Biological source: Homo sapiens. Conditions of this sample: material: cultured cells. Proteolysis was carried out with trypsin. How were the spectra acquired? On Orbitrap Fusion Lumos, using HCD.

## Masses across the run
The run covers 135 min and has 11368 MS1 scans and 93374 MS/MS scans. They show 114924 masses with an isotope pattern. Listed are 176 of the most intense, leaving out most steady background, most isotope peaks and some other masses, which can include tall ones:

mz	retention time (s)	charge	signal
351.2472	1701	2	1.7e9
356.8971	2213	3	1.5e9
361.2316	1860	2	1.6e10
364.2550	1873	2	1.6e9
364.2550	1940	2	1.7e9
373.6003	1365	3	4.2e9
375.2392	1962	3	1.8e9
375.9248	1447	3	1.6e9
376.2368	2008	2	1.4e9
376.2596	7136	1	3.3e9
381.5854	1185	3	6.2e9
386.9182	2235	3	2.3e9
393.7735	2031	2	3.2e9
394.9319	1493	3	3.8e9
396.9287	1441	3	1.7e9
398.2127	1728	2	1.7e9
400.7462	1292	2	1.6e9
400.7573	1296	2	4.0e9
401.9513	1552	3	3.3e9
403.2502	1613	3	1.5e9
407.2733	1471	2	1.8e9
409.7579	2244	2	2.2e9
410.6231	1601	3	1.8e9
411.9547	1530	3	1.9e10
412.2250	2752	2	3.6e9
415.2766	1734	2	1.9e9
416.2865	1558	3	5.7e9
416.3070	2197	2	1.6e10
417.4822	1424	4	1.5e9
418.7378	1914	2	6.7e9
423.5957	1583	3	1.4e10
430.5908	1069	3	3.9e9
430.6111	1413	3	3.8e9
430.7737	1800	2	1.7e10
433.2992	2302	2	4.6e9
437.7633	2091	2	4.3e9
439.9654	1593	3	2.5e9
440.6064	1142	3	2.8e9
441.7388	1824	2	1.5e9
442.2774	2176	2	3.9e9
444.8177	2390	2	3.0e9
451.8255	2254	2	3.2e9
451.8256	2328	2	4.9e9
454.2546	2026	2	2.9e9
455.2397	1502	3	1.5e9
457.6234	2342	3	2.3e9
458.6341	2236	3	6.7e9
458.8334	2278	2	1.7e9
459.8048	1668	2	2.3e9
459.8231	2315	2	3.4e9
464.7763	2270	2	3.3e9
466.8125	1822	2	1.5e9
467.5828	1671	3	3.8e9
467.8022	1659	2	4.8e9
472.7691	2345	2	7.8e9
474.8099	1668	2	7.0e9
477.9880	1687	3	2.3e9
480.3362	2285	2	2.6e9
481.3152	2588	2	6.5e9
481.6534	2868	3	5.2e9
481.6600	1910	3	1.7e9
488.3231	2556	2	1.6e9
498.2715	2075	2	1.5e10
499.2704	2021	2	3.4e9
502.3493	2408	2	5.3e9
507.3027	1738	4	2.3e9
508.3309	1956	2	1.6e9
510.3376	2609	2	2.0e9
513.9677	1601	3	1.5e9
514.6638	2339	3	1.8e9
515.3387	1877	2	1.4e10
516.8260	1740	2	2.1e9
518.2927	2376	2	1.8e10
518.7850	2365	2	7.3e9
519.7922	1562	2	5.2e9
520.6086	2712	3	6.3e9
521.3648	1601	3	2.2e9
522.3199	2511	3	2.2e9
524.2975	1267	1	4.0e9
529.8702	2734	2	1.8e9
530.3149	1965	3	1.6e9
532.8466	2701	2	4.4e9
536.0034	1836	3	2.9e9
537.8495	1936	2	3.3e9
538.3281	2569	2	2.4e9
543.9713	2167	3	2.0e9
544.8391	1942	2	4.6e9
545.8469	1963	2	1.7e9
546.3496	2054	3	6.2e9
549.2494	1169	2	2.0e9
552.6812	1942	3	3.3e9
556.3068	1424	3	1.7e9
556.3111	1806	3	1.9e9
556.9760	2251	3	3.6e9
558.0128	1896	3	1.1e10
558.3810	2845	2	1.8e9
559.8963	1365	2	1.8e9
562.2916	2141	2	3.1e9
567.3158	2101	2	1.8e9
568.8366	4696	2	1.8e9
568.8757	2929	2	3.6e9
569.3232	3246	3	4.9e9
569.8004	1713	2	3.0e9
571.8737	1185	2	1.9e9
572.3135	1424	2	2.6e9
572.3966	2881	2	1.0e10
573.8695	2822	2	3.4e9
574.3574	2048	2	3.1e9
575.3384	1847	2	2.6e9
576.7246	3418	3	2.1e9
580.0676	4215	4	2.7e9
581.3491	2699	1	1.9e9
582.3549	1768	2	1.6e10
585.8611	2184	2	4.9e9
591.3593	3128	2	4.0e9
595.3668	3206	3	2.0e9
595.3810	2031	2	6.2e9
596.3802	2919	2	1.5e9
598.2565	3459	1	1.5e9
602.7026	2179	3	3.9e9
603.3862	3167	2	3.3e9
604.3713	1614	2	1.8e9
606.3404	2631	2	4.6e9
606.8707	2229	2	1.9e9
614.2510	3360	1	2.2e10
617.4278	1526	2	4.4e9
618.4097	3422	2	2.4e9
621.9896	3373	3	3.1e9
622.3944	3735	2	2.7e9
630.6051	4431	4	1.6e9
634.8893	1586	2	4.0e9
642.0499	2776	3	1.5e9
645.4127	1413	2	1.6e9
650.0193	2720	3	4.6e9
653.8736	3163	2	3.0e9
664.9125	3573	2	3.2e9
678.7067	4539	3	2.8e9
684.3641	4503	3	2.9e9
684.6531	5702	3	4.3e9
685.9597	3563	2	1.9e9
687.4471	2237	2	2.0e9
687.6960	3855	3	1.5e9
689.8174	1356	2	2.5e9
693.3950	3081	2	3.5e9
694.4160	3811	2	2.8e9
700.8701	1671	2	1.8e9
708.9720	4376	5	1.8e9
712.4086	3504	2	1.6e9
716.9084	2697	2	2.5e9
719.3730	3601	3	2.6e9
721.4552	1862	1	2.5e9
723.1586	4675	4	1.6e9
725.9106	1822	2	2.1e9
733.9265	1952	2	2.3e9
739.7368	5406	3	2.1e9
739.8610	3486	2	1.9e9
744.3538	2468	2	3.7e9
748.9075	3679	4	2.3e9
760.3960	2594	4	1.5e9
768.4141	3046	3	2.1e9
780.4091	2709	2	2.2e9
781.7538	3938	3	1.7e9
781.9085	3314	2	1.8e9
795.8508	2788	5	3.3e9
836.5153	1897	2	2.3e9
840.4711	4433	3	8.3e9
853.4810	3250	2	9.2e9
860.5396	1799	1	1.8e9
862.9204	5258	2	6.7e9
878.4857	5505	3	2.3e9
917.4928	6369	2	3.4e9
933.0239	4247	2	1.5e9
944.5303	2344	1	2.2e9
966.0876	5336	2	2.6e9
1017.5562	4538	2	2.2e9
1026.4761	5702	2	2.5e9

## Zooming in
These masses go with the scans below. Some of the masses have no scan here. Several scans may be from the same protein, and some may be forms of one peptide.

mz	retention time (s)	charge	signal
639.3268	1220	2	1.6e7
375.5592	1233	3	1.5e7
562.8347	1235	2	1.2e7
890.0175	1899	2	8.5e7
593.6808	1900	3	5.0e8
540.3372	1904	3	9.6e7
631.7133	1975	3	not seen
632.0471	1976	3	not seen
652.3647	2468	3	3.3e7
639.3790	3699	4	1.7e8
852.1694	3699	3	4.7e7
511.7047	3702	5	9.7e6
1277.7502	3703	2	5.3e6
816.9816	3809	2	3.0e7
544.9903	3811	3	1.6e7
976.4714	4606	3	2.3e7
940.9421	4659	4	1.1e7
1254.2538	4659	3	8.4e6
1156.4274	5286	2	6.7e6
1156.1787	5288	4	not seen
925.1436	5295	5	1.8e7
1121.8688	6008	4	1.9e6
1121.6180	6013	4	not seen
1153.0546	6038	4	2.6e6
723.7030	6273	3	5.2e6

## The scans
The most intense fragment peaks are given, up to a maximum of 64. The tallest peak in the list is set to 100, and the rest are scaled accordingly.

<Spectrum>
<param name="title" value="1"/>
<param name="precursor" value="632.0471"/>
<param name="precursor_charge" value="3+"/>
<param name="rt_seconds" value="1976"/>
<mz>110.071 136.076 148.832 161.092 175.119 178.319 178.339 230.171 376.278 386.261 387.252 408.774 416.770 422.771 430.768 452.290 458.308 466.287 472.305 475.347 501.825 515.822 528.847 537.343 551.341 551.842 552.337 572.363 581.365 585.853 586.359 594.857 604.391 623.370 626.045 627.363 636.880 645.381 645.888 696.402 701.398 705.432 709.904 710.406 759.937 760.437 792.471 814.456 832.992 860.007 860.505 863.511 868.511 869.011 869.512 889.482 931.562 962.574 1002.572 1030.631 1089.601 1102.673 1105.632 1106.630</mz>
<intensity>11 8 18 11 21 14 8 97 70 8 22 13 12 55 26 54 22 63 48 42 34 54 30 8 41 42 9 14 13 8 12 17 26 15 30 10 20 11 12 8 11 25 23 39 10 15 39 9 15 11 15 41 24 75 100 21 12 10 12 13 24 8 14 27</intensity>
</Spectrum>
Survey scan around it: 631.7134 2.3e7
Interpreted peaks: 376.278 y1 +K[TMT6plex], 475.347 y2 +V, 604.391 y3 +E, 705.432 y4 +T, 792.471 y5 +S, 863.511 y6 +A, 962.574 y7 +V, 387.252 b3^2+ +[TMT6plex]-GK[TMT6plex]E, 430.768 b4^2+ +S, 931.562 b5 +A, 466.287 b5^2+, 1030.631 b6 +V, 515.822 b6^2+, 551.341 b7^2+ +A, 594.857 b8^2+ +S, 645.381 b9^2+ +T, 709.904 b10^2+ +E, 585.853 b8-18^2+, 626.045 precursor-17^3+, 230.171 whole tag, 551.842 b7^2+ isotope, 586.359 b8-18^2+ isotope, 645.888 b9^2+ isotope, 710.406 b10^2+ isotope
Candidate peptides:
#1 [TMT6plex]-GK[TMT6plex]ESAVASTEVK[TMT6plex] via the M+1 peak, 0.99

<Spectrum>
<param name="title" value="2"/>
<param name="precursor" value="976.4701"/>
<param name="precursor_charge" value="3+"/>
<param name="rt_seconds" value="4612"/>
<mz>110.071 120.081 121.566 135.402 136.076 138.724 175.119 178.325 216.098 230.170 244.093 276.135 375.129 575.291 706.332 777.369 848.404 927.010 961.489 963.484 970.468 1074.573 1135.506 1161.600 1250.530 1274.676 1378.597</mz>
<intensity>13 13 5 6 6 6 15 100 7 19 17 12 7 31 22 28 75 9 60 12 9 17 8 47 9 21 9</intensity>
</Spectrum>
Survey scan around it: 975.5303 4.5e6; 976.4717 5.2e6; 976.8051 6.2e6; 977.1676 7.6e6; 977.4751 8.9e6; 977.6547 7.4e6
Interpreted peaks: 175.119 y1 +R, 575.291 y5, 706.332 y6 +M, 777.369 y7 +A, 848.404 y8 +A, 961.489 y9 +L, 1074.573 y10 +L, 1161.600 y11 +S, 1274.676 y12 +L, 244.093 b2 +NE, 375.129 b3 +M, 1135.506 b7, 1250.530 b8 +D, 1378.597 b9 +Q, 216.098 a2, 970.468 precursor-18^3+, 276.135 int(QF), 120.081 imm. F, 230.170 whole tag
Candidate peptides:
#1 NEMNC[Carbamidomethyl]K[TMT6plex]EDQFQLSLLAAMGNTQR, 0.99

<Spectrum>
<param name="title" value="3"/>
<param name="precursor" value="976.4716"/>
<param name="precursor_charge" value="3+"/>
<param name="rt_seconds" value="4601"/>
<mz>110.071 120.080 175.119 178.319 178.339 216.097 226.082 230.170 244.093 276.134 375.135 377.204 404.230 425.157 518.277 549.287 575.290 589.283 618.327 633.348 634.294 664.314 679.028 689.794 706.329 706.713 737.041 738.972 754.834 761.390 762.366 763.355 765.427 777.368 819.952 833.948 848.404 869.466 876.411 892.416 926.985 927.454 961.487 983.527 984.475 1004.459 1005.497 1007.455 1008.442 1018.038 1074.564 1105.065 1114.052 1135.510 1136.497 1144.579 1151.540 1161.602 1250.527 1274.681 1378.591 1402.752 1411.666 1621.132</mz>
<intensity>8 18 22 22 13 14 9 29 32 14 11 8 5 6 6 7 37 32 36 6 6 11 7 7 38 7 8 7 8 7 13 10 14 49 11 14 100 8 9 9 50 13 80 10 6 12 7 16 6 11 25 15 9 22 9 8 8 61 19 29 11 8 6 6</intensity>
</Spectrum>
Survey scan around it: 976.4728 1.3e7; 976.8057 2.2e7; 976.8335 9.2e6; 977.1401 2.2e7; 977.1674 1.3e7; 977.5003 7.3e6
Same precursor as scan 2 and at about the same time. Recurring here: scan 2's y5, y6, y7, y8, y9, y10, y11 and y12.
Interpreted peaks: 175.119 y1 +R, 404.230 y3 +TQ, 575.290 y5 +GN, 706.329 y6 +M, 777.368 y7 +A, 848.404 y8 +A, 961.487 y9 +L, 1074.564 y10 +L, 1161.602 y11 +S, 1274.681 y12 +L, 1402.752 y13 +Q, 244.093 b2 +NE, 375.135 b3 +M, 1135.510 b7, 1250.527 b8 +D, 1378.591 b9 +Q, 689.794 b9^2+, 1144.579 y11-17, 226.082 b2-18, 216.097 a2, 276.134 int(QF), 762.366 int(C[Carbamidomethyl]K[TMT6plex]ED), 120.080 imm. F, 230.170 whole tag
Candidate peptides:
#1 NEMNC[Carbamidomethyl]K[TMT6plex]EDQFQLSLLAAMGNTQR, 0.99

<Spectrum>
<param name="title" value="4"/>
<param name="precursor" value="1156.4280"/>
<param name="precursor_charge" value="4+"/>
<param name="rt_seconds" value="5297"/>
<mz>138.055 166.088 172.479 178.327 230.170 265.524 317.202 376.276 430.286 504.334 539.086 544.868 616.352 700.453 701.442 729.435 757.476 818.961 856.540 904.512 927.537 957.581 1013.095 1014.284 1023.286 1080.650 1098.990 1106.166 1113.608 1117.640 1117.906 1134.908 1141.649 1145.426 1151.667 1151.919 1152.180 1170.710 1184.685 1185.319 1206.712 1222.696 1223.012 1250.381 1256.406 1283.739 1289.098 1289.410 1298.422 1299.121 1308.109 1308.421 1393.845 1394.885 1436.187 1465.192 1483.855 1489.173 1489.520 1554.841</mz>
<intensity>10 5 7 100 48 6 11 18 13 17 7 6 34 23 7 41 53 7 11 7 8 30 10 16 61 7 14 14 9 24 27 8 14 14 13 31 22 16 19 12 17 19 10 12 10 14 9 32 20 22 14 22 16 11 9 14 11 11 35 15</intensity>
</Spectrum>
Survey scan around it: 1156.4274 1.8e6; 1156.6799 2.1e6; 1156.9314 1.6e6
Interpreted peaks: 376.276 y1 +K[TMT6plex], 504.334 y2 +Q, 700.453 y4 +PV, 757.476 y5 +G, 856.540 y6 +V, 957.581 y7 +T, 1554.841 y12, 1013.095 y14^2+ +LK[TMT6plex], 1141.649 y17^2+ +AGE, 1298.422 y27^3+, 317.202 b1 +[TMT6plex]-S, 430.286 b2 +L, 616.352 b4 +GE, 729.435 b5 +I, 927.537 b13^2+, 1106.166 b14^2+ +K[TMT6plex], 1170.710 b15^2+ +E, 1023.286 b20^3+, 1184.685 b24^3+, 1289.098 b27^3+ +ITV, 1308.109 b28^3+ +G, 701.442 a5, 1151.667 precursor-18^4+, 1151.919 precursor-17^4+, 230.170 whole tag, 1152.180 precursor-17^4+ isotope
Candidate peptides:
#1 [TMT6plex]-SLGEIPIVESEIK[TMT6plex]K[TMT6plex]EAGELK[TMT6plex]PEEEITVGPVQK[TMT6plex] via the M+1 peak, 0.99

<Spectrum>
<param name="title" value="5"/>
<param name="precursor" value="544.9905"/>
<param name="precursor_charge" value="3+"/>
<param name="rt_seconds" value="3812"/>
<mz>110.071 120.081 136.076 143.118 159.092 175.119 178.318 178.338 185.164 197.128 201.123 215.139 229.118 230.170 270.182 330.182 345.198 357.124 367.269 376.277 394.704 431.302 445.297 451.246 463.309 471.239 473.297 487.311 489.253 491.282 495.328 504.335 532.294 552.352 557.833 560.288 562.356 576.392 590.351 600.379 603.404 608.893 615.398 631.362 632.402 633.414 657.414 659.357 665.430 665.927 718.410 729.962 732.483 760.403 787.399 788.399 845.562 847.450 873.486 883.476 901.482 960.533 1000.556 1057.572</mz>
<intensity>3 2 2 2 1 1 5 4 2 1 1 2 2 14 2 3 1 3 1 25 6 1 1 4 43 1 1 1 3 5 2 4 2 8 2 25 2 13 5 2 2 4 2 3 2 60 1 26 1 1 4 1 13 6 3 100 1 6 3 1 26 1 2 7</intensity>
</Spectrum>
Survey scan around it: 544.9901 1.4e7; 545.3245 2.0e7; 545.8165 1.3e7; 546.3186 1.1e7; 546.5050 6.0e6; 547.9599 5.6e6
Interpreted peaks: 376.277 y1 +K[TMT6plex], 463.309 y2 +S, 576.392 y3 +L, 633.414 y4 +G, 732.483 y5 +V, 845.562 y6 +I, 345.198 b1 +[TMT6plex]-D, 489.253 b3 +GS, 560.288 b4 +A, 659.357 b5 +V, 788.399 b6 +E, 901.482 b7 +I, 1000.556 b8 +V, 1057.572 b9 +G, 445.297 y2-18, 615.398 y4-18, 471.239 b3-18, 883.476 b7-18, 532.294 a4, 631.362 a5, 760.403 a6, 873.486 a7, 201.123 int(LS), 229.118 int(VE), 270.182 int(IVG), 230.170 whole tag
Candidate peptides:
#1 [TMT6plex]-DGSAVEIVGLSK[TMT6plex], 0.99

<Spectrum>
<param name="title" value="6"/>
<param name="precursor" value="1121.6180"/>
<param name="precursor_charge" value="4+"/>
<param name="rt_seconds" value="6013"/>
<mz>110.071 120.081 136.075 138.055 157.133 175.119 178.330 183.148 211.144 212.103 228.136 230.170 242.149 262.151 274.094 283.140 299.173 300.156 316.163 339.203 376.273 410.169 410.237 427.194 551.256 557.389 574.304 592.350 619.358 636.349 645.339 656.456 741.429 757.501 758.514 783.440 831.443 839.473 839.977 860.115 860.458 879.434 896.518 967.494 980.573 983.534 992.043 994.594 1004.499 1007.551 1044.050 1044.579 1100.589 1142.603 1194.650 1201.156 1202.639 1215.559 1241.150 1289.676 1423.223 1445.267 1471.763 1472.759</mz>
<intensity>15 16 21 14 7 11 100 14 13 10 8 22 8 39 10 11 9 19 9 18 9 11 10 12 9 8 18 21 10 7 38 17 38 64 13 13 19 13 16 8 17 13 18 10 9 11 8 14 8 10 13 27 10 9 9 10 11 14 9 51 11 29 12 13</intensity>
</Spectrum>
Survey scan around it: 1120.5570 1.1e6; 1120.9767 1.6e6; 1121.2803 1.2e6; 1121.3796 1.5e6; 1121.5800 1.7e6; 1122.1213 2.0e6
Interpreted peaks: 175.119 y1 +R, 1215.559 y10, 1241.150 y22^2+, 1289.676 y23^2+ +P, 860.115 y23^3+, 1445.267 y26^2+ +PLT, 557.389 b3 +[TMT6plex]-ILT, 656.456 b4 +V, 757.501 b5 +T, 299.173 int(LQG), 300.156 int(GEL), 427.194 int(PSNQ), 110.071 imm. H, 120.081 imm. F, 136.075 imm. Y, 230.170 whole tag
Candidate peptides:
#1 [TMT6plex]-ILTVTPSNQLQGLPLTPPVVVTHGVQIVHSSGELFQEYR, 0.60

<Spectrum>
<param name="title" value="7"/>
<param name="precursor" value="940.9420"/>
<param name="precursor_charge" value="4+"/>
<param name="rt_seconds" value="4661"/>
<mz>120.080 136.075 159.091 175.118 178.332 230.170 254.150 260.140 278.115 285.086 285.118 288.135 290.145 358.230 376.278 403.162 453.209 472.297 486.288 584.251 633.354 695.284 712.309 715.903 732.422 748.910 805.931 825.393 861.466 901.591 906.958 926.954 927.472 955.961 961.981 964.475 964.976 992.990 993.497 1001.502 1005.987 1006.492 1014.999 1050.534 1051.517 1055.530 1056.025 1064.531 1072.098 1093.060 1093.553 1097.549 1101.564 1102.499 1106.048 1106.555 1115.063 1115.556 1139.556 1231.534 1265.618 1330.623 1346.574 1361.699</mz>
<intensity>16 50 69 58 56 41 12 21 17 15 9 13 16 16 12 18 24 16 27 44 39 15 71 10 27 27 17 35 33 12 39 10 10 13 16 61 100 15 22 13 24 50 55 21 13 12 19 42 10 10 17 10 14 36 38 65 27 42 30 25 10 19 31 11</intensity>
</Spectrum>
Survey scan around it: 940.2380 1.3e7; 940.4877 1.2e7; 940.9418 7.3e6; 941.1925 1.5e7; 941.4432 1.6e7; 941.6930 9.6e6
Interpreted peaks: 175.118 y1 +R, 290.145 y2 +D, 453.209 y3 +Y, 584.251 y4 +M, 712.309 y5 +Q, 825.393 y6 +I, 1102.499 y8 +YN, 1231.534 y9 +E, 1346.574 y10 +D, 358.230 b1 +[TMT6plex]-Q, 486.288 b2 +Q, 633.354 b3 +F, 732.422 b4 +V, 861.466 b5 +E, 1139.556 b7 +YD, 748.910 b8^2+ +K[TMT6plex], 805.931 b9^2+ +N, 906.958 b11^2+ +SD, 964.475 b12^2+ +D, 1014.999 b13^2+ +T, 1064.531 b14^2+ +V, 1115.063 b15^2+ +T, 1265.618 b17^2+ +WD, 695.284 y5-17, 955.961 b12-17^2+, 1005.987 b13-18^2+, 1006.492 b13-17^2+, 1055.530 b14-18^2+, 1056.025 b14-17^2+, 1106.048 b15-18^2+, 1106.555 b15-17^2+, 260.140 int(TW-28), 278.115 int(YN), 288.135 int(TW), 403.162 int(TWD), 120.080 imm. F, 136.075 imm. Y, 159.091 imm. W, 230.170 whole tag, 964.976 b12^2+ isotope, 1115.556 b15^2+ isotope
Candidate peptides:
#1 [TMT6plex]-QQFVEYDK[TMT6plex]NSDDTVTWDEYNIQMYDR, 0.99

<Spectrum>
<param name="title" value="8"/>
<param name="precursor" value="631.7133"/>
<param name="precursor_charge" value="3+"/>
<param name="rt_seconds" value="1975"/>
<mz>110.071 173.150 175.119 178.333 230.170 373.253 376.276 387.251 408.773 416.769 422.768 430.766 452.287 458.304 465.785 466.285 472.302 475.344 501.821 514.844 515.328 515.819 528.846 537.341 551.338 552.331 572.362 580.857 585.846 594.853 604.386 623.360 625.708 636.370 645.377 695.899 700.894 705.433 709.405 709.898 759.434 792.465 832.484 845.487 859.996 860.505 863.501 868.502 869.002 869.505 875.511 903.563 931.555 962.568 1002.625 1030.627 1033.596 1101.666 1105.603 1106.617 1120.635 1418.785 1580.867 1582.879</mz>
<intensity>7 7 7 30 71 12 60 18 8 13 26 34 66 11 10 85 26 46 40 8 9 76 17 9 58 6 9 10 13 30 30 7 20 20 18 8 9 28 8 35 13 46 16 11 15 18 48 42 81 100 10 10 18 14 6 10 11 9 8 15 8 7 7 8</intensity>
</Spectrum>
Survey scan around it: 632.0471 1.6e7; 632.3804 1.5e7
Interpreted peaks: 376.276 y1 +K[TMT6plex], 475.344 y2 +V, 604.386 y3 +E, 705.433 y4 +T, 792.465 y5 +S, 863.501 y6 +A, 962.568 y7 +V, 1120.635 y9 +SA, 387.251 b3^2+ +[TMT6plex]-GK[TMT6plex]E, 430.766 b4^2+ +S, 931.555 b5 +A, 466.285 b5^2+, 1030.627 b6 +V, 515.819 b6^2+, 1101.666 b7 +A, 551.338 b7^2+, 594.853 b8^2+ +S, 645.377 b9^2+ +T, 1418.785 b10 +E, 709.898 b10^2+, 759.434 b11^2+ +V, 845.487 y6-18, 585.846 b8-18^2+, 636.370 b9-18^2+, 700.894 b10-18^2+, 903.563 a5, 625.708 precursor-18^3+, 230.170 whole tag
Candidate peptides:
#1 [TMT6plex]-GK[TMT6plex]ESAVASTEVK[TMT6plex], 0.99

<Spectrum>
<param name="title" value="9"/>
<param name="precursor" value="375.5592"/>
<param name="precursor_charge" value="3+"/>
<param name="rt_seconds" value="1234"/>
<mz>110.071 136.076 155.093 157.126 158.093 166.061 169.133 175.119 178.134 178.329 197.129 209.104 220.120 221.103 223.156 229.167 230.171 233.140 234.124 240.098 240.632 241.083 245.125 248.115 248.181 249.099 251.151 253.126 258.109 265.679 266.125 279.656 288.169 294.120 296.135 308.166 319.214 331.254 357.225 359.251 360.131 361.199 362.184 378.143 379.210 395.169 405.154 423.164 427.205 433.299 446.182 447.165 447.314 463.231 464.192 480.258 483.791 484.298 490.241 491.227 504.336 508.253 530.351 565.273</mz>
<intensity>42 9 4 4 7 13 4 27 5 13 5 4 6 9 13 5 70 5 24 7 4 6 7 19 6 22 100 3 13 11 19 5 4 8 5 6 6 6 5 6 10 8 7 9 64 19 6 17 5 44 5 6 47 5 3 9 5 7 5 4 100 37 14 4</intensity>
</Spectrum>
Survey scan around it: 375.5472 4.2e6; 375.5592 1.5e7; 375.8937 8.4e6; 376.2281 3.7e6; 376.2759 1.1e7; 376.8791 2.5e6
Interpreted peaks: 447.314 y2 +AK[TMT6plex], 504.336 y3 +G, 251.151 b2 +LH, 379.210 b3 +Q, 508.253 b4 +E, 359.251 y1-17, 233.140 b2-18, 361.199 b3-18, 362.184 b3-17, 490.241 b4-18, 491.227 b4-17, 223.156 a2, 480.258 a4, 240.098 int(QE-18), 258.109 int(QE), 266.125 int(HQ), 395.169 int(HQE), 110.071 imm. H, 230.171 whole tag
Candidate peptides:
#1 LHQELGAK[TMT6plex], 0.98

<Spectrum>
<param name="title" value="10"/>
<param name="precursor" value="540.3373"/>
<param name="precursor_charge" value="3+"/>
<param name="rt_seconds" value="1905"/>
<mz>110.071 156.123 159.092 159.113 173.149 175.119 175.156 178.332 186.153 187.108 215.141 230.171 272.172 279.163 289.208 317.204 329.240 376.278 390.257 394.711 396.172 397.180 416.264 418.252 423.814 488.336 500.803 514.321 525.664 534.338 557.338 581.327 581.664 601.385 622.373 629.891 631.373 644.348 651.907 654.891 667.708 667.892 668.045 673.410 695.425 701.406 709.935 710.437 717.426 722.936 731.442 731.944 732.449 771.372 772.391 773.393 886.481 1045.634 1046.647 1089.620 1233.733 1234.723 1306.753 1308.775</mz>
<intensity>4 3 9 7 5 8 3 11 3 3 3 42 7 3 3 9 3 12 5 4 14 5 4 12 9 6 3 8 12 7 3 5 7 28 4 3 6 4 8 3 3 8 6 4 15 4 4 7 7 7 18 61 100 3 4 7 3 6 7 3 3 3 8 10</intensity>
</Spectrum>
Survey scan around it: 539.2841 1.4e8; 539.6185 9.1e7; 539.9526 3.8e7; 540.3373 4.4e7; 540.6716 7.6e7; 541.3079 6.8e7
Interpreted peaks: 376.278 y1 +K[TMT6plex], 423.814 y3^2+ +IK[TMT6plex], 488.336 y4^2+ +E, 601.385 y6^2+ +PE, 651.907 y7^2+ +T, 317.204 b1 +[TMT6plex]-S, 418.252 b2 +T, 644.348 b4 +PE, 773.393 b5 +E, 886.481 b6 +I, 622.373 b7^2+ +K[TMT6plex], 289.208 a1, 390.257 a2, 534.338 precursor-18^3+, 230.171 whole tag
Candidate peptides:
#1 [TMT6plex]-STPEEIK[TMT6plex]K[TMT6plex], 0.99

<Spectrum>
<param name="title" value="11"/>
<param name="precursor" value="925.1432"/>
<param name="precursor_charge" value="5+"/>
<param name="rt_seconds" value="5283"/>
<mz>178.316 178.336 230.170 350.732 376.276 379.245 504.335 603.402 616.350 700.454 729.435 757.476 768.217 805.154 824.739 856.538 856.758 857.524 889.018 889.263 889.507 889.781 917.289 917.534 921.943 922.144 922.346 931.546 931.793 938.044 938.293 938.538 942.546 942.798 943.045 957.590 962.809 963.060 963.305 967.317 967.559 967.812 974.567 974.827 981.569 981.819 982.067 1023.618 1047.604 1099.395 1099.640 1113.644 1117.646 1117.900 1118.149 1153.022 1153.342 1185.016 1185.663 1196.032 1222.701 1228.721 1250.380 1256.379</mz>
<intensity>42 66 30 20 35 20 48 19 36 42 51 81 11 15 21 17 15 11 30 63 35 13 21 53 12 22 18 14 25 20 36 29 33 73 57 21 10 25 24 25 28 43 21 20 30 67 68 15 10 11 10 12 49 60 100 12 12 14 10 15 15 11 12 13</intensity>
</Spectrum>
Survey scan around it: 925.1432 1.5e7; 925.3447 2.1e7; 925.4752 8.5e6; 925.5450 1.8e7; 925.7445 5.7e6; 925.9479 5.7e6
Interpreted peaks: 376.276 y1 +K[TMT6plex], 504.335 y2 +Q, 603.402 y3 +V, 700.454 y4 +P, 350.732 y4^2+, 757.476 y5 +G, 379.245 y5^2+, 856.538 y6 +V, 957.590 y7 +T, 616.350 b4, 729.435 b5 +I, 230.170 whole tag
Candidate peptides:
#1 [TMT6plex]-SLGEIPIVESEIK[TMT6plex]K[TMT6plex]EAGELK[TMT6plex]PEEEITVGPVQK[TMT6plex], 0.90

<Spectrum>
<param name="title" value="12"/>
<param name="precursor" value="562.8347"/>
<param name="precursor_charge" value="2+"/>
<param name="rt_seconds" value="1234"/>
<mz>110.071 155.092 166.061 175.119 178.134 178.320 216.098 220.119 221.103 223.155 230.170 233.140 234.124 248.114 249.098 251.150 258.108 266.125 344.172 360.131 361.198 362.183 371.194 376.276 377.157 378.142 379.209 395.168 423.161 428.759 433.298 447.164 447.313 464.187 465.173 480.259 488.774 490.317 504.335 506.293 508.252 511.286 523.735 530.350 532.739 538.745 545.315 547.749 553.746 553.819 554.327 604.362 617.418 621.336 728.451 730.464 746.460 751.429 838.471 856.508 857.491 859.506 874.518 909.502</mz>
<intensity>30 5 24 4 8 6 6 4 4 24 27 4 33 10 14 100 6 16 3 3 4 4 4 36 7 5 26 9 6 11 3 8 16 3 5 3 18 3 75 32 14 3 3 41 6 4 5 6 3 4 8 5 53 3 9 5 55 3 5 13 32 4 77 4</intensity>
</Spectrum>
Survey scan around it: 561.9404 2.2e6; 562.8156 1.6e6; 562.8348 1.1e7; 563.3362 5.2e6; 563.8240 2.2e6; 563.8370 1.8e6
The same neutral mass as scan 9, at another charge and at about the same time. The peaks in common include scan 9's b2, b3, b4, y2 and y3.
Interpreted peaks: 376.276 y1 +K[TMT6plex], 447.313 y2 +A, 504.335 y3 +G, 617.418 y4 +L, 746.460 y5 +E, 874.518 y6 +Q, 506.293 y7^2+ +H, 251.150 b2 +LH, 379.209 b3 +Q, 508.252 b4 +E, 621.336 b5 +L, 728.451 y5-18, 856.508 y6-18, 857.491 y6-17, 428.759 y6-18^2+, 233.140 b2-18, 361.198 b3-18, 362.183 b3-17, 223.155 a2, 480.259 a4, 554.327 precursor-17^2+, 258.108 int(QE), 266.125 int(HQ), 371.194 int(QEL), 377.157 int(HQE-18), 395.168 int(HQE), 110.071 imm. H, 230.170 whole tag
Candidate peptides:
#1 LHQELGAK[TMT6plex], 0.99

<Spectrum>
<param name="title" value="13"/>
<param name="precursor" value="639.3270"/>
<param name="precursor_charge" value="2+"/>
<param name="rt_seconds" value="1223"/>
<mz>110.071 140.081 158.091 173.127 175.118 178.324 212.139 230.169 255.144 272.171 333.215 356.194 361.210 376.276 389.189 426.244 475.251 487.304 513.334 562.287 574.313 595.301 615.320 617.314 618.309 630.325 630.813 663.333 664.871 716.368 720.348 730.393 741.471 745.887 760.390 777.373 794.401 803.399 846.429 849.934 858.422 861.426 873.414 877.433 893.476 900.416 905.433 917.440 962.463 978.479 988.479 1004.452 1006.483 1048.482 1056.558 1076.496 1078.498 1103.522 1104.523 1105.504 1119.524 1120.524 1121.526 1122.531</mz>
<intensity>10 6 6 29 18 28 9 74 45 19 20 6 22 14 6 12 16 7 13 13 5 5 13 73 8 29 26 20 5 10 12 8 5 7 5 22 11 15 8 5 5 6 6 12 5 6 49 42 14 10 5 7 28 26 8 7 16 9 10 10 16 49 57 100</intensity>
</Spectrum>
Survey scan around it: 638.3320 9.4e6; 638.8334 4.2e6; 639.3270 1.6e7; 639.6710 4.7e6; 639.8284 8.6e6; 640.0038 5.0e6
Interpreted peaks: 175.118 y1 +R, 272.171 y2 +P, 615.320 y6, 716.368 y7 +T, 803.399 y8 +S, 917.440 y9 +N, 361.210 b1 +[TMT6plex]-M, 475.251 b2 +N, 562.287 b3 +S, 663.333 b4 +T, 720.348 b5 +G, 777.373 b6 +G, 905.433 b7 +Q, 1006.483 b8 +T, 1103.522 b9 +P, 158.091 y1-17, 255.144 y2-17, 356.194 y3-17, 900.416 y9-17, 988.479 b8-18, 333.215 a1, 877.433 a7, 978.479 a8, 630.325 precursor-18^2+, 630.813 precursor-17^2+, 230.169 whole tag, 1104.523 b9 isotope
Candidate peptides:
#1 [TMT6plex]-MNSTGGQTPR, 0.99

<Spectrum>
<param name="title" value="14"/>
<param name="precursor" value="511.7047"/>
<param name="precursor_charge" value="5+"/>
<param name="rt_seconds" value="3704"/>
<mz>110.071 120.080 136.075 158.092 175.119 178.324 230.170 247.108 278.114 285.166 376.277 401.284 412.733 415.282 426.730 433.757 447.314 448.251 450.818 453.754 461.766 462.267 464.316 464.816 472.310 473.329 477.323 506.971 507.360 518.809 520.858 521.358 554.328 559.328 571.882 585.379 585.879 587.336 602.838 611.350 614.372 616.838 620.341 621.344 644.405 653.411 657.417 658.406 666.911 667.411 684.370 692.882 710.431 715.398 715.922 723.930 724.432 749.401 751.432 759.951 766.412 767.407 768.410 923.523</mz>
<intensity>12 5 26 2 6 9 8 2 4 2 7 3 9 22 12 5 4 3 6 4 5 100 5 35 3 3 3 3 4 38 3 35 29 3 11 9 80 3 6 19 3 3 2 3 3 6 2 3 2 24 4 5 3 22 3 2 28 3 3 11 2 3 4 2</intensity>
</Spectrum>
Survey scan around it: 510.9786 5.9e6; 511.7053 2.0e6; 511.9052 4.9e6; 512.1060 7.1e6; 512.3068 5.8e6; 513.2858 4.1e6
Interpreted peaks: 175.119 y1 +R, 433.757 y5^2+, 923.523 y6 +G, 462.267 y6^2+, 518.809 y7^2+ +I, 554.328 y8^2+ +A, 611.350 y9^2+ +N, 692.882 y10^2+ +Y, 415.282 b3^2+ +[TMT6plex]-LK[TMT6plex]E, 464.816 b4^2+ +V, 521.358 b5^2+ +L, 585.879 b6^2+ +E, 667.411 b7^2+ +Y, 724.432 b8^2+ +N, 759.951 b9^2+ +A, 158.092 y1-17, 453.754 y6-17^2+, 602.838 y9-17^2+, 684.370 y10-17^2+, 658.406 b7-18^2+, 715.922 b8-17^2+, 751.432 b9-17^2+, 278.114 int(YN), 472.310 int(GGK[TMT6plex]), 136.075 imm. Y, 230.170 whole tag
Candidate peptides:
#1 [TMT6plex]-LK[TMT6plex]EVLEYNAIGGK[TMT6plex]YNR, 0.99

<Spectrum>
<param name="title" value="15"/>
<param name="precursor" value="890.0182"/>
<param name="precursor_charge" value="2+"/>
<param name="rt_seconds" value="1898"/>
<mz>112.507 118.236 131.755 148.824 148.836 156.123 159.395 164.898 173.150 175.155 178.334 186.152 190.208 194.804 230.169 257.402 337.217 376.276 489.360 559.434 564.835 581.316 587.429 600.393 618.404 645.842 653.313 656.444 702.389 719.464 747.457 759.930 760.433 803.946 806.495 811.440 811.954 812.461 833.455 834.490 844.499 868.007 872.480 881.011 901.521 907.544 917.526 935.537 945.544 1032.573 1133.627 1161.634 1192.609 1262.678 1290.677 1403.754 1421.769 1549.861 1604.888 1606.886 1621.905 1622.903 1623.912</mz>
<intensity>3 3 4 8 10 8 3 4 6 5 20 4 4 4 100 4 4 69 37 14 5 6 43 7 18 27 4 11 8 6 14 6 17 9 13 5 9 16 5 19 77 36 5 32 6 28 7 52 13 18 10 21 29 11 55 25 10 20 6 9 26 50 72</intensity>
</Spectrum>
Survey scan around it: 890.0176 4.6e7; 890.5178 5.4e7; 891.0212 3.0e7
Interpreted peaks: 376.276 y1 +K[TMT6plex], 489.360 y2 +I, 618.404 y3 +E, 844.499 y5 +PE, 945.544 y6 +T, 1192.609 y8 +C[Carbamidomethyl]S, 587.429 b1 +[TMT6plex]-K[TMT6plex], 747.457 b2 +C[Carbamidomethyl], 834.490 b3 +S, 935.537 b4 +T, 1161.634 b6 +PE, 581.316 b6^2+, 1290.677 b7 +E, 645.842 b7^2+, 1403.754 b8 +I, 702.389 b8^2+, 600.393 y3-18, 917.526 b4-18, 559.434 a1, 719.464 a2, 806.495 a3, 907.544 a4, 1262.678 a7, 881.011 precursor-18^2+, 230.169 whole tag
Candidate peptides:
#1 [TMT6plex]-K[TMT6plex]C[Carbamidomethyl]STPEEIK[TMT6plex], 0.99

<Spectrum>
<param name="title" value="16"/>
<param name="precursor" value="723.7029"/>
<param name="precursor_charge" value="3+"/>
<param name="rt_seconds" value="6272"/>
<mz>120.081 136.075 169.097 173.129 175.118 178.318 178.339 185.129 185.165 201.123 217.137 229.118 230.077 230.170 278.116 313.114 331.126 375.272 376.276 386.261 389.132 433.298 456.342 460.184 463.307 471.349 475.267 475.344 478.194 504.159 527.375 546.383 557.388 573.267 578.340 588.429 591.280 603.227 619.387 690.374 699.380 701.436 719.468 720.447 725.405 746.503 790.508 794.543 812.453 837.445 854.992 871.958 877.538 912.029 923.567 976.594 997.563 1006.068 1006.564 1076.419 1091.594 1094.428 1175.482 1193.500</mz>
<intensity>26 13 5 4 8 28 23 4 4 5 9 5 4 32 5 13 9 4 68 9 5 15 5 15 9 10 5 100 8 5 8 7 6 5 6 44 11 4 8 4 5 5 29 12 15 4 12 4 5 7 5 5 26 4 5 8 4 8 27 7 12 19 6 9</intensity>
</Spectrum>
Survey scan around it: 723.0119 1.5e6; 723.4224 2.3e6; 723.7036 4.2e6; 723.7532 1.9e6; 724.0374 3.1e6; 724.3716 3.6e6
Interpreted peaks: 376.276 y1 +K[TMT6plex], 475.344 y2 +V, 588.429 y3 +I, 719.468 y4 +M, 790.508 y5 +A, 877.538 y6 +S, 230.077 b3 +DGG, 331.126 b4 +T, 478.194 b5 +F, 591.280 b6 +I, 1094.428 b11, 1193.500 b12 +V, 313.114 b4-18, 460.184 b5-18, 573.267 b6-18, 1076.419 b11-18, 1175.482 b12-18, 173.129 int(IS-28), 201.123 int(IS), 389.132 int(SDAD), 120.081 imm. F, 230.170 whole tag
Candidate peptides:
#1 DGGTFISDADDVVSAMIVK[TMT6plex], 0.99

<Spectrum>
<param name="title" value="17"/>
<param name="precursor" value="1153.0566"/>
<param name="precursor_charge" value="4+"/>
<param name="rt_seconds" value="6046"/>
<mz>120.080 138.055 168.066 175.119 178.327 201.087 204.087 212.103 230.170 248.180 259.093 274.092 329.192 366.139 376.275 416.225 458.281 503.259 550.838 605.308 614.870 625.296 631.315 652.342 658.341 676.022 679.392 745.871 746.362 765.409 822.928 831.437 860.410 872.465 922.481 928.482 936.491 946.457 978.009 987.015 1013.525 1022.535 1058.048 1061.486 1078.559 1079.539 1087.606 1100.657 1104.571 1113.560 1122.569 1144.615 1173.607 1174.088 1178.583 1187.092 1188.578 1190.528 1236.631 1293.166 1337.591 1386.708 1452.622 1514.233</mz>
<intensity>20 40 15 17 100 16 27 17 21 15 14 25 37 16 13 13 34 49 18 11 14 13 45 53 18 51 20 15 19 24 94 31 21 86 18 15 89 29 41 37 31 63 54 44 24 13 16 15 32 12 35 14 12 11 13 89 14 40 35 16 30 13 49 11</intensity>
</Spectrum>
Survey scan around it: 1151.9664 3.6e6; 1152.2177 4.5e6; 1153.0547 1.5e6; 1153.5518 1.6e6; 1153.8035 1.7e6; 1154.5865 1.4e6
Interpreted peaks: 175.119 y1 +R, 329.192 y3 +GP, 416.225 y4 +S, 503.259 y5 +S, 631.315 y6 +Q, 831.437 y8 +TV, 946.457 y9 +D, 1061.486 y10 +D, 1190.528 y11 +E, 1337.591 y12 +F, 1452.622 y13 +D, 458.281 b2 +[TMT6plex]-LD, 1100.657 b6, 550.838 b6^2+, 614.870 b7^2+ +Q, 679.392 b8^2+ +E, 765.409 b10^2+ +GD, 822.928 b11^2+ +D, 872.465 b12^2+ +V, 936.491 b13^2+ +Q, 987.015 b14^2+ +T, 1022.535 b15^2+ +A, 1058.048 b16^2+ +A, 1122.569 b17^2+ +E, 1187.092 b18^2+ +E, 1236.631 b19^2+ +V, 1293.166 b20^2+ +L, 978.009 b14-18^2+, 1013.525 b15-18^2+, 1113.560 b17-18^2+, 1178.583 b18-17^2+, 1514.233 b25-17^2+, 201.087 int(AE), 259.093 int(EE), 120.080 imm. F, 230.170 whole tag
Candidate peptides:
#1 [TMT6plex]-LDGK[TMT6plex]LDQEGDDVQTAAEEVLADGDTLDFEDDTVQSSGPR, 0.99

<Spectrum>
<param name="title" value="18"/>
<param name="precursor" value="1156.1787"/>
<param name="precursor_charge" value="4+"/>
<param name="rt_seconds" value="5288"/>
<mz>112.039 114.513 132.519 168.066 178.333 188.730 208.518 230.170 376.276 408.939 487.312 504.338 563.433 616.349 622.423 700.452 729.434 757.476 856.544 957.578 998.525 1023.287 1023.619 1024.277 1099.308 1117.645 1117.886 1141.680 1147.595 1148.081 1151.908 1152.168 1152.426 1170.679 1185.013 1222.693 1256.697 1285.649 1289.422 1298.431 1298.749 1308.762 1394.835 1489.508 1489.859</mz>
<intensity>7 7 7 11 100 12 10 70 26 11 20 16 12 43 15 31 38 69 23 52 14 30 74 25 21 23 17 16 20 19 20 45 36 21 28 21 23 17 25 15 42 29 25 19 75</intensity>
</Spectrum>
Same neutral mass as scan 11, in a different charge state and at about the same time. The peaks in common include scan 11's b4, b5, y1, y2, y4, y5, y6 and y7.
Interpreted peaks: 376.276 y1 +K[TMT6plex], 504.338 y2 +Q, 700.452 y4 +PV, 757.476 y5 +G, 856.544 y6 +V, 957.578 y7 +T, 1298.431 y27^3+, 487.312 b3 +[TMT6plex]-SLG, 616.349 b4 +E, 729.434 b5 +I, 1023.287 b20^3+, 1141.680 b23^3+ +PEE, 1151.908 precursor-17^4+, 230.170 whole tag, 1023.619 b20^3+ isotope, 1152.168 precursor-17^4+ isotope, 1152.426 precursor-17^4+ 2nd isotope
Candidate peptides:
#1 [TMT6plex]-SLGEIPIVESEIK[TMT6plex]K[TMT6plex]EAGELK[TMT6plex]PEEEITVGPVQK[TMT6plex], 0.90

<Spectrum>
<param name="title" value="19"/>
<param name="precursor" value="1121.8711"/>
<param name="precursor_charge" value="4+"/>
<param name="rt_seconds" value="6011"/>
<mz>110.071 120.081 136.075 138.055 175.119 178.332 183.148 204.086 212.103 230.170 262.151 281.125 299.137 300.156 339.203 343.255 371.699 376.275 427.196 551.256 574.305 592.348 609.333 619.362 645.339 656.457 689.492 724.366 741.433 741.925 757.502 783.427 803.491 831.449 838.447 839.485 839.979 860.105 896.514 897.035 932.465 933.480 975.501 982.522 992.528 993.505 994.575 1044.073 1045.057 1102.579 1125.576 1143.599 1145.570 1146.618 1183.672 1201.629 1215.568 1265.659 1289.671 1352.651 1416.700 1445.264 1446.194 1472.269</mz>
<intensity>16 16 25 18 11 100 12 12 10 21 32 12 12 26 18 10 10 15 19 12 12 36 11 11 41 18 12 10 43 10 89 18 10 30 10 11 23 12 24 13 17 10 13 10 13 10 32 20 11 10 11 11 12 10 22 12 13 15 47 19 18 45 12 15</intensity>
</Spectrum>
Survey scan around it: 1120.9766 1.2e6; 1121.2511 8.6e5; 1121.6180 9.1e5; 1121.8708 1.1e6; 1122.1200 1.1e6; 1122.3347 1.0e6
Interpreted peaks: 175.119 y1 +R, 1215.568 y10, 993.505 y17^2+, 1289.671 y23^2+, 860.105 y23^3+, 1445.264 y26^2+ +PLT, 1143.599 y31^3+, 982.522 y36^4+, 343.255 b1 +[TMT6plex]-I, 656.457 b4 +LTV, 757.502 b5 +T, 1183.672 b9, 281.125 int(PSN-18), 299.137 int(PSN), 300.156 int(GEL), 427.196 int(PSNQ), 110.071 imm. H, 120.081 imm. F, 136.075 imm. Y, 230.170 whole tag
Candidate peptides:
#1 [TMT6plex]-ILTVTPSNQLQGLPLTPPVVVTHGVQIVHSSGELFQEYR via the M+1 peak, 0.90

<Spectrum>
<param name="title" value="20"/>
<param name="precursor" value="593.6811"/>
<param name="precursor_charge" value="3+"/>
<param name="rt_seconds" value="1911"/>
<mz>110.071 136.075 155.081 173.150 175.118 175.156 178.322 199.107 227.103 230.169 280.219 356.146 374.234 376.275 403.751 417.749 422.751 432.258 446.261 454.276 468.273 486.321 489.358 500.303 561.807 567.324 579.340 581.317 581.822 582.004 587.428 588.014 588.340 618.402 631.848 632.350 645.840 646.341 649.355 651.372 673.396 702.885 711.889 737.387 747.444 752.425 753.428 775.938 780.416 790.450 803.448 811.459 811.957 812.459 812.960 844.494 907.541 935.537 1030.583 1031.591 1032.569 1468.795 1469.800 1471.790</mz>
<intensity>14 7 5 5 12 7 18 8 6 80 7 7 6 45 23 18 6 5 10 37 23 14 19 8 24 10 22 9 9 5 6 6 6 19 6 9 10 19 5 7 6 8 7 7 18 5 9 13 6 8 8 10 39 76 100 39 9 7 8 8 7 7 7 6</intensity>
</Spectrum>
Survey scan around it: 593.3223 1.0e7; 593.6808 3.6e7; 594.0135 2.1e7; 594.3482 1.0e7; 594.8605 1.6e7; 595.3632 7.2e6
The same neutral mass as scan 15, in a different charge state and at about the same time. Recurring here: scan 15's b1, b4, b6^2+, b7^2+, y1, y2, y3 and y5.
Interpreted peaks: 376.275 y1 +K[TMT6plex], 489.358 y2 +I, 618.402 y3 +E, 747.444 y4 +E, 844.494 y5 +P, 422.751 y5^2+, 1032.569 y7 +ST, 587.428 b1 +[TMT6plex]-K[TMT6plex], 374.234 b2^2+ +C[Carbamidomethyl], 417.749 b3^2+ +S, 935.537 b4 +T, 468.273 b4^2+, 581.317 b6^2+ +PE, 645.840 b7^2+ +E, 907.541 a4, 356.146 int(PEE), 230.169 whole tag, 581.822 b6^2+ isotope
Candidate peptides:
#1 [TMT6plex]-K[TMT6plex]C[Carbamidomethyl]STPEEIK[TMT6plex], 0.99

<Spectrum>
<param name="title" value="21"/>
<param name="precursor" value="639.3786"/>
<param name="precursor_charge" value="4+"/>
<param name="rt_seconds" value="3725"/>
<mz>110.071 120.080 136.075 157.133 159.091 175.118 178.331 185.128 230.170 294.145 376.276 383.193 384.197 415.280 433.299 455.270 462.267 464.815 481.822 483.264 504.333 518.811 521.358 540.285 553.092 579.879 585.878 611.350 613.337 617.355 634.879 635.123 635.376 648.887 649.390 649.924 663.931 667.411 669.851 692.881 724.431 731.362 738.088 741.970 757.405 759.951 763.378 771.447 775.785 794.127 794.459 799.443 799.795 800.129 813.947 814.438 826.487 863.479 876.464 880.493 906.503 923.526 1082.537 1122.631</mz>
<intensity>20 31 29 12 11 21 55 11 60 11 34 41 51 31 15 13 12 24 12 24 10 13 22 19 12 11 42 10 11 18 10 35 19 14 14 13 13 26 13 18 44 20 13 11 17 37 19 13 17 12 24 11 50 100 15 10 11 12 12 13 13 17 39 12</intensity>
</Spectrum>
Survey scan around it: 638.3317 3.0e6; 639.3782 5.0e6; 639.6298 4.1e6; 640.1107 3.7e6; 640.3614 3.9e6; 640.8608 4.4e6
The same neutral mass as scan 14, at another charge and at about the same time. Shared peaks include scan 14's b8^2+, b9^2+, y1, y6, y6^2+, y7^2+, y9^2+ and y10^2+.
Interpreted peaks: 175.118 y1 +R, 923.526 y6, 462.267 y6^2+, 518.811 y7^2+ +I, 611.350 y9^2+ +NA, 692.881 y10^2+ +Y, 757.405 y11^2+ +E, 813.947 y12^2+ +L, 863.479 y13^2+ +V, 738.088 y15^3+ +K[TMT6plex]E, 415.280 b3^2+ +[TMT6plex]-LK[TMT6plex]E, 464.815 b4^2+ +V, 521.358 b5^2+ +L, 585.878 b6^2+ +E, 667.411 b7^2+ +Y, 724.431 b8^2+ +N, 759.951 b9^2+ +A, 794.127 b15^3+, 906.503 y6-17, 634.879 precursor-18^4+, 635.123 precursor-17^4+, 635.376 int(K[TMT6plex]YN), 136.075 imm. Y, 230.170 whole tag, 794.459 b15^3+ isotope
Candidate peptides:
#1 [TMT6plex]-LK[TMT6plex]EVLEYNAIGGK[TMT6plex]YNR, 0.99

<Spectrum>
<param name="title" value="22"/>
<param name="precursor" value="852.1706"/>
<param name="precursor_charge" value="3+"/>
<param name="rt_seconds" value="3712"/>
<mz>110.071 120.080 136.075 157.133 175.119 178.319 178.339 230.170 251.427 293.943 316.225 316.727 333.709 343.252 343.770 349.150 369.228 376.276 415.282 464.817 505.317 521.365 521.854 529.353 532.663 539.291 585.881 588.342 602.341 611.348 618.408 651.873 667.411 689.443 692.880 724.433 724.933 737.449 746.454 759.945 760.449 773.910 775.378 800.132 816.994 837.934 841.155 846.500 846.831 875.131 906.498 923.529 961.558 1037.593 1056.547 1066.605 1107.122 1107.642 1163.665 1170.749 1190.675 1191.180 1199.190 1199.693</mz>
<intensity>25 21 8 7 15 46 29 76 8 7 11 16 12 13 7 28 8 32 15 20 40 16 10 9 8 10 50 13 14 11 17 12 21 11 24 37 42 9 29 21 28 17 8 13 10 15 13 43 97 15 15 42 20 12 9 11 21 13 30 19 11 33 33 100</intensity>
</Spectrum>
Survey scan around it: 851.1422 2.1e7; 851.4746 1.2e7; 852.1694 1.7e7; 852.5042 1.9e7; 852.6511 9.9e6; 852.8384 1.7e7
The same neutral mass as scan 14, in a different charge state and at about the same time. Shared peaks include scan 14's b6^2+, b7^2+, b8^2+, b9^2+, y1, y6, y9^2+ and y10^2+.
Interpreted peaks: 175.119 y1 +R, 923.529 y6, 1107.642 y8 +AI, 611.348 y9^2+ +N, 692.880 y10^2+ +Y, 343.252 b1 +[TMT6plex]-L, 415.282 b3^2+ +K[TMT6plex]E, 464.817 b4^2+ +V, 521.365 b5^2+ +L, 1170.749 b6 +E, 585.881 b6^2+, 667.411 b7^2+ +Y, 724.433 b8^2+ +N, 759.945 b9^2+ +A, 906.498 y6-17, 846.500 precursor-17^3+, 349.150 int(YNA), 136.075 imm. Y, 230.170 whole tag, 724.933 b8^2+ isotope, 760.449 b9^2+ isotope, 846.831 precursor-17^3+ isotope
Candidate peptides:
#1 [TMT6plex]-LK[TMT6plex]EVLEYNAIGGK[TMT6plex]YNR, 0.99

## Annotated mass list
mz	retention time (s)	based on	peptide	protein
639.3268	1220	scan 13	[TMT6plex]-MNSTGGQTPR	IWS1
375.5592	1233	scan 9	LHQELGAK[TMT6plex]	AGL
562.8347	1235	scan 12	LHQELGAK[TMT6plex]	AGL
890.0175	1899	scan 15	[TMT6plex]-K[TMT6plex]C[Carbamidomethyl]STPEEIK[TMT6plex]	DSTN
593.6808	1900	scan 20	[TMT6plex]-K[TMT6plex]C[Carbamidomethyl]STPEEIK[TMT6plex]	DSTN
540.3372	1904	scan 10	[TMT6plex]-STPEEIK[TMT6plex]K[TMT6plex]	DSTN
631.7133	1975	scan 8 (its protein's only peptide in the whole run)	[TMT6plex]-GK[TMT6plex]ESAVASTEVK[TMT6plex]	HDAC4 (rests on one peptide)
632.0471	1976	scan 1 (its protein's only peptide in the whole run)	[TMT6plex]-GK[TMT6plex]ESAVASTEVK[TMT6plex] via the M+1 peak	HDAC4 (rests on one peptide)
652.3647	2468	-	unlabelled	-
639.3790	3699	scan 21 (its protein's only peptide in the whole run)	[TMT6plex]-LK[TMT6plex]EVLEYNAIGGK[TMT6plex]YNR	FDPS (rests on one peptide)
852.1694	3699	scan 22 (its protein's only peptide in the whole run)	[TMT6plex]-LK[TMT6plex]EVLEYNAIGGK[TMT6plex]YNR	FDPS (rests on one peptide)
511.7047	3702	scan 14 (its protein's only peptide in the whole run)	[TMT6plex]-LK[TMT6plex]EVLEYNAIGGK[TMT6plex]YNR	FDPS (rests on one peptide)
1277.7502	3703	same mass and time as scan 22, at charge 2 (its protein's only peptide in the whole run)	[TMT6plex]-LK[TMT6plex]EVLEYNAIGGK[TMT6plex]YNR	FDPS (rests on one peptide)
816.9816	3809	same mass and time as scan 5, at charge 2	[TMT6plex]-DGSAVEIVGLSK[TMT6plex]	AGL
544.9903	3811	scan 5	[TMT6plex]-DGSAVEIVGLSK[TMT6plex]	AGL
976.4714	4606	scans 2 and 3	NEMNC[Carbamidomethyl]K[TMT6plex]EDQFQLSLLAAMGNTQR	COPB1
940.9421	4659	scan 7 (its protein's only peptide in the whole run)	[TMT6plex]-QQFVEYDK[TMT6plex]NSDDTVTWDEYNIQMYDR	RCN2 (rests on one peptide)
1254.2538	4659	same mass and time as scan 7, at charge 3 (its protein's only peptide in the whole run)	[TMT6plex]-QQFVEYDK[TMT6plex]NSDDTVTWDEYNIQMYDR	RCN2 (rests on one peptide)
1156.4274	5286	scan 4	[TMT6plex]-SLGEIPIVESEIK[TMT6plex]K[TMT6plex]EAGELK[TMT6plex]PEEEITVGPVQK[TMT6plex] via the M+1 peak	COPB1
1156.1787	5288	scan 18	[TMT6plex]-SLGEIPIVESEIK[TMT6plex]K[TMT6plex]EAGELK[TMT6plex]PEEEITVGPVQK[TMT6plex]	COPB1
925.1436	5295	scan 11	[TMT6plex]-SLGEIPIVESEIK[TMT6plex]K[TMT6plex]EAGELK[TMT6plex]PEEEITVGPVQK[TMT6plex]	COPB1
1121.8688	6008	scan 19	[TMT6plex]-ILTVTPSNQLQGLPLTPPVVVTHGVQIVHSSGELFQEYR via the M+1 peak	SPEN
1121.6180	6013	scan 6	[TMT6plex]-ILTVTPSNQLQGLPLTPPVVVTHGVQIVHSSGELFQEYR (uncertain)	SPEN, if the peptide is right
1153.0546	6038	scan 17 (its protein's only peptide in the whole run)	[TMT6plex]-LDGK[TMT6plex]LDQEGDDVQTAAEEVLADGDTLDFEDDTVQSSGPR	LRRFIP1 (rests on one peptide)
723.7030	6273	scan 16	DGGTFISDADDVVSAMIVK[TMT6plex]	IWS1

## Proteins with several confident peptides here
- Scans 2, 3, 4, 11 and 18: 2 peptides of Coatomer subunit beta (COPB1, P53618). These scans cover residues 482-513 and 680-702 of its 953 residues.
- Scans 5, 9 and 12: 2 peptides of Glycogen debranching enzyme (AGL, P35573). These scans cover residues 708-715 and 1280-1291 of its 1532 residues.
- Scans 10, 15 and 20: 2 peptides of Destrin (DSTN, P60981). These scans cover residues 22-31 of its 165 residues.
- Scans 13 and 16: 2 peptides of Protein IWS1 homolog (IWS1, Q96ST2). These scans cover residues 548-566 and 718-727 of its 819 residues.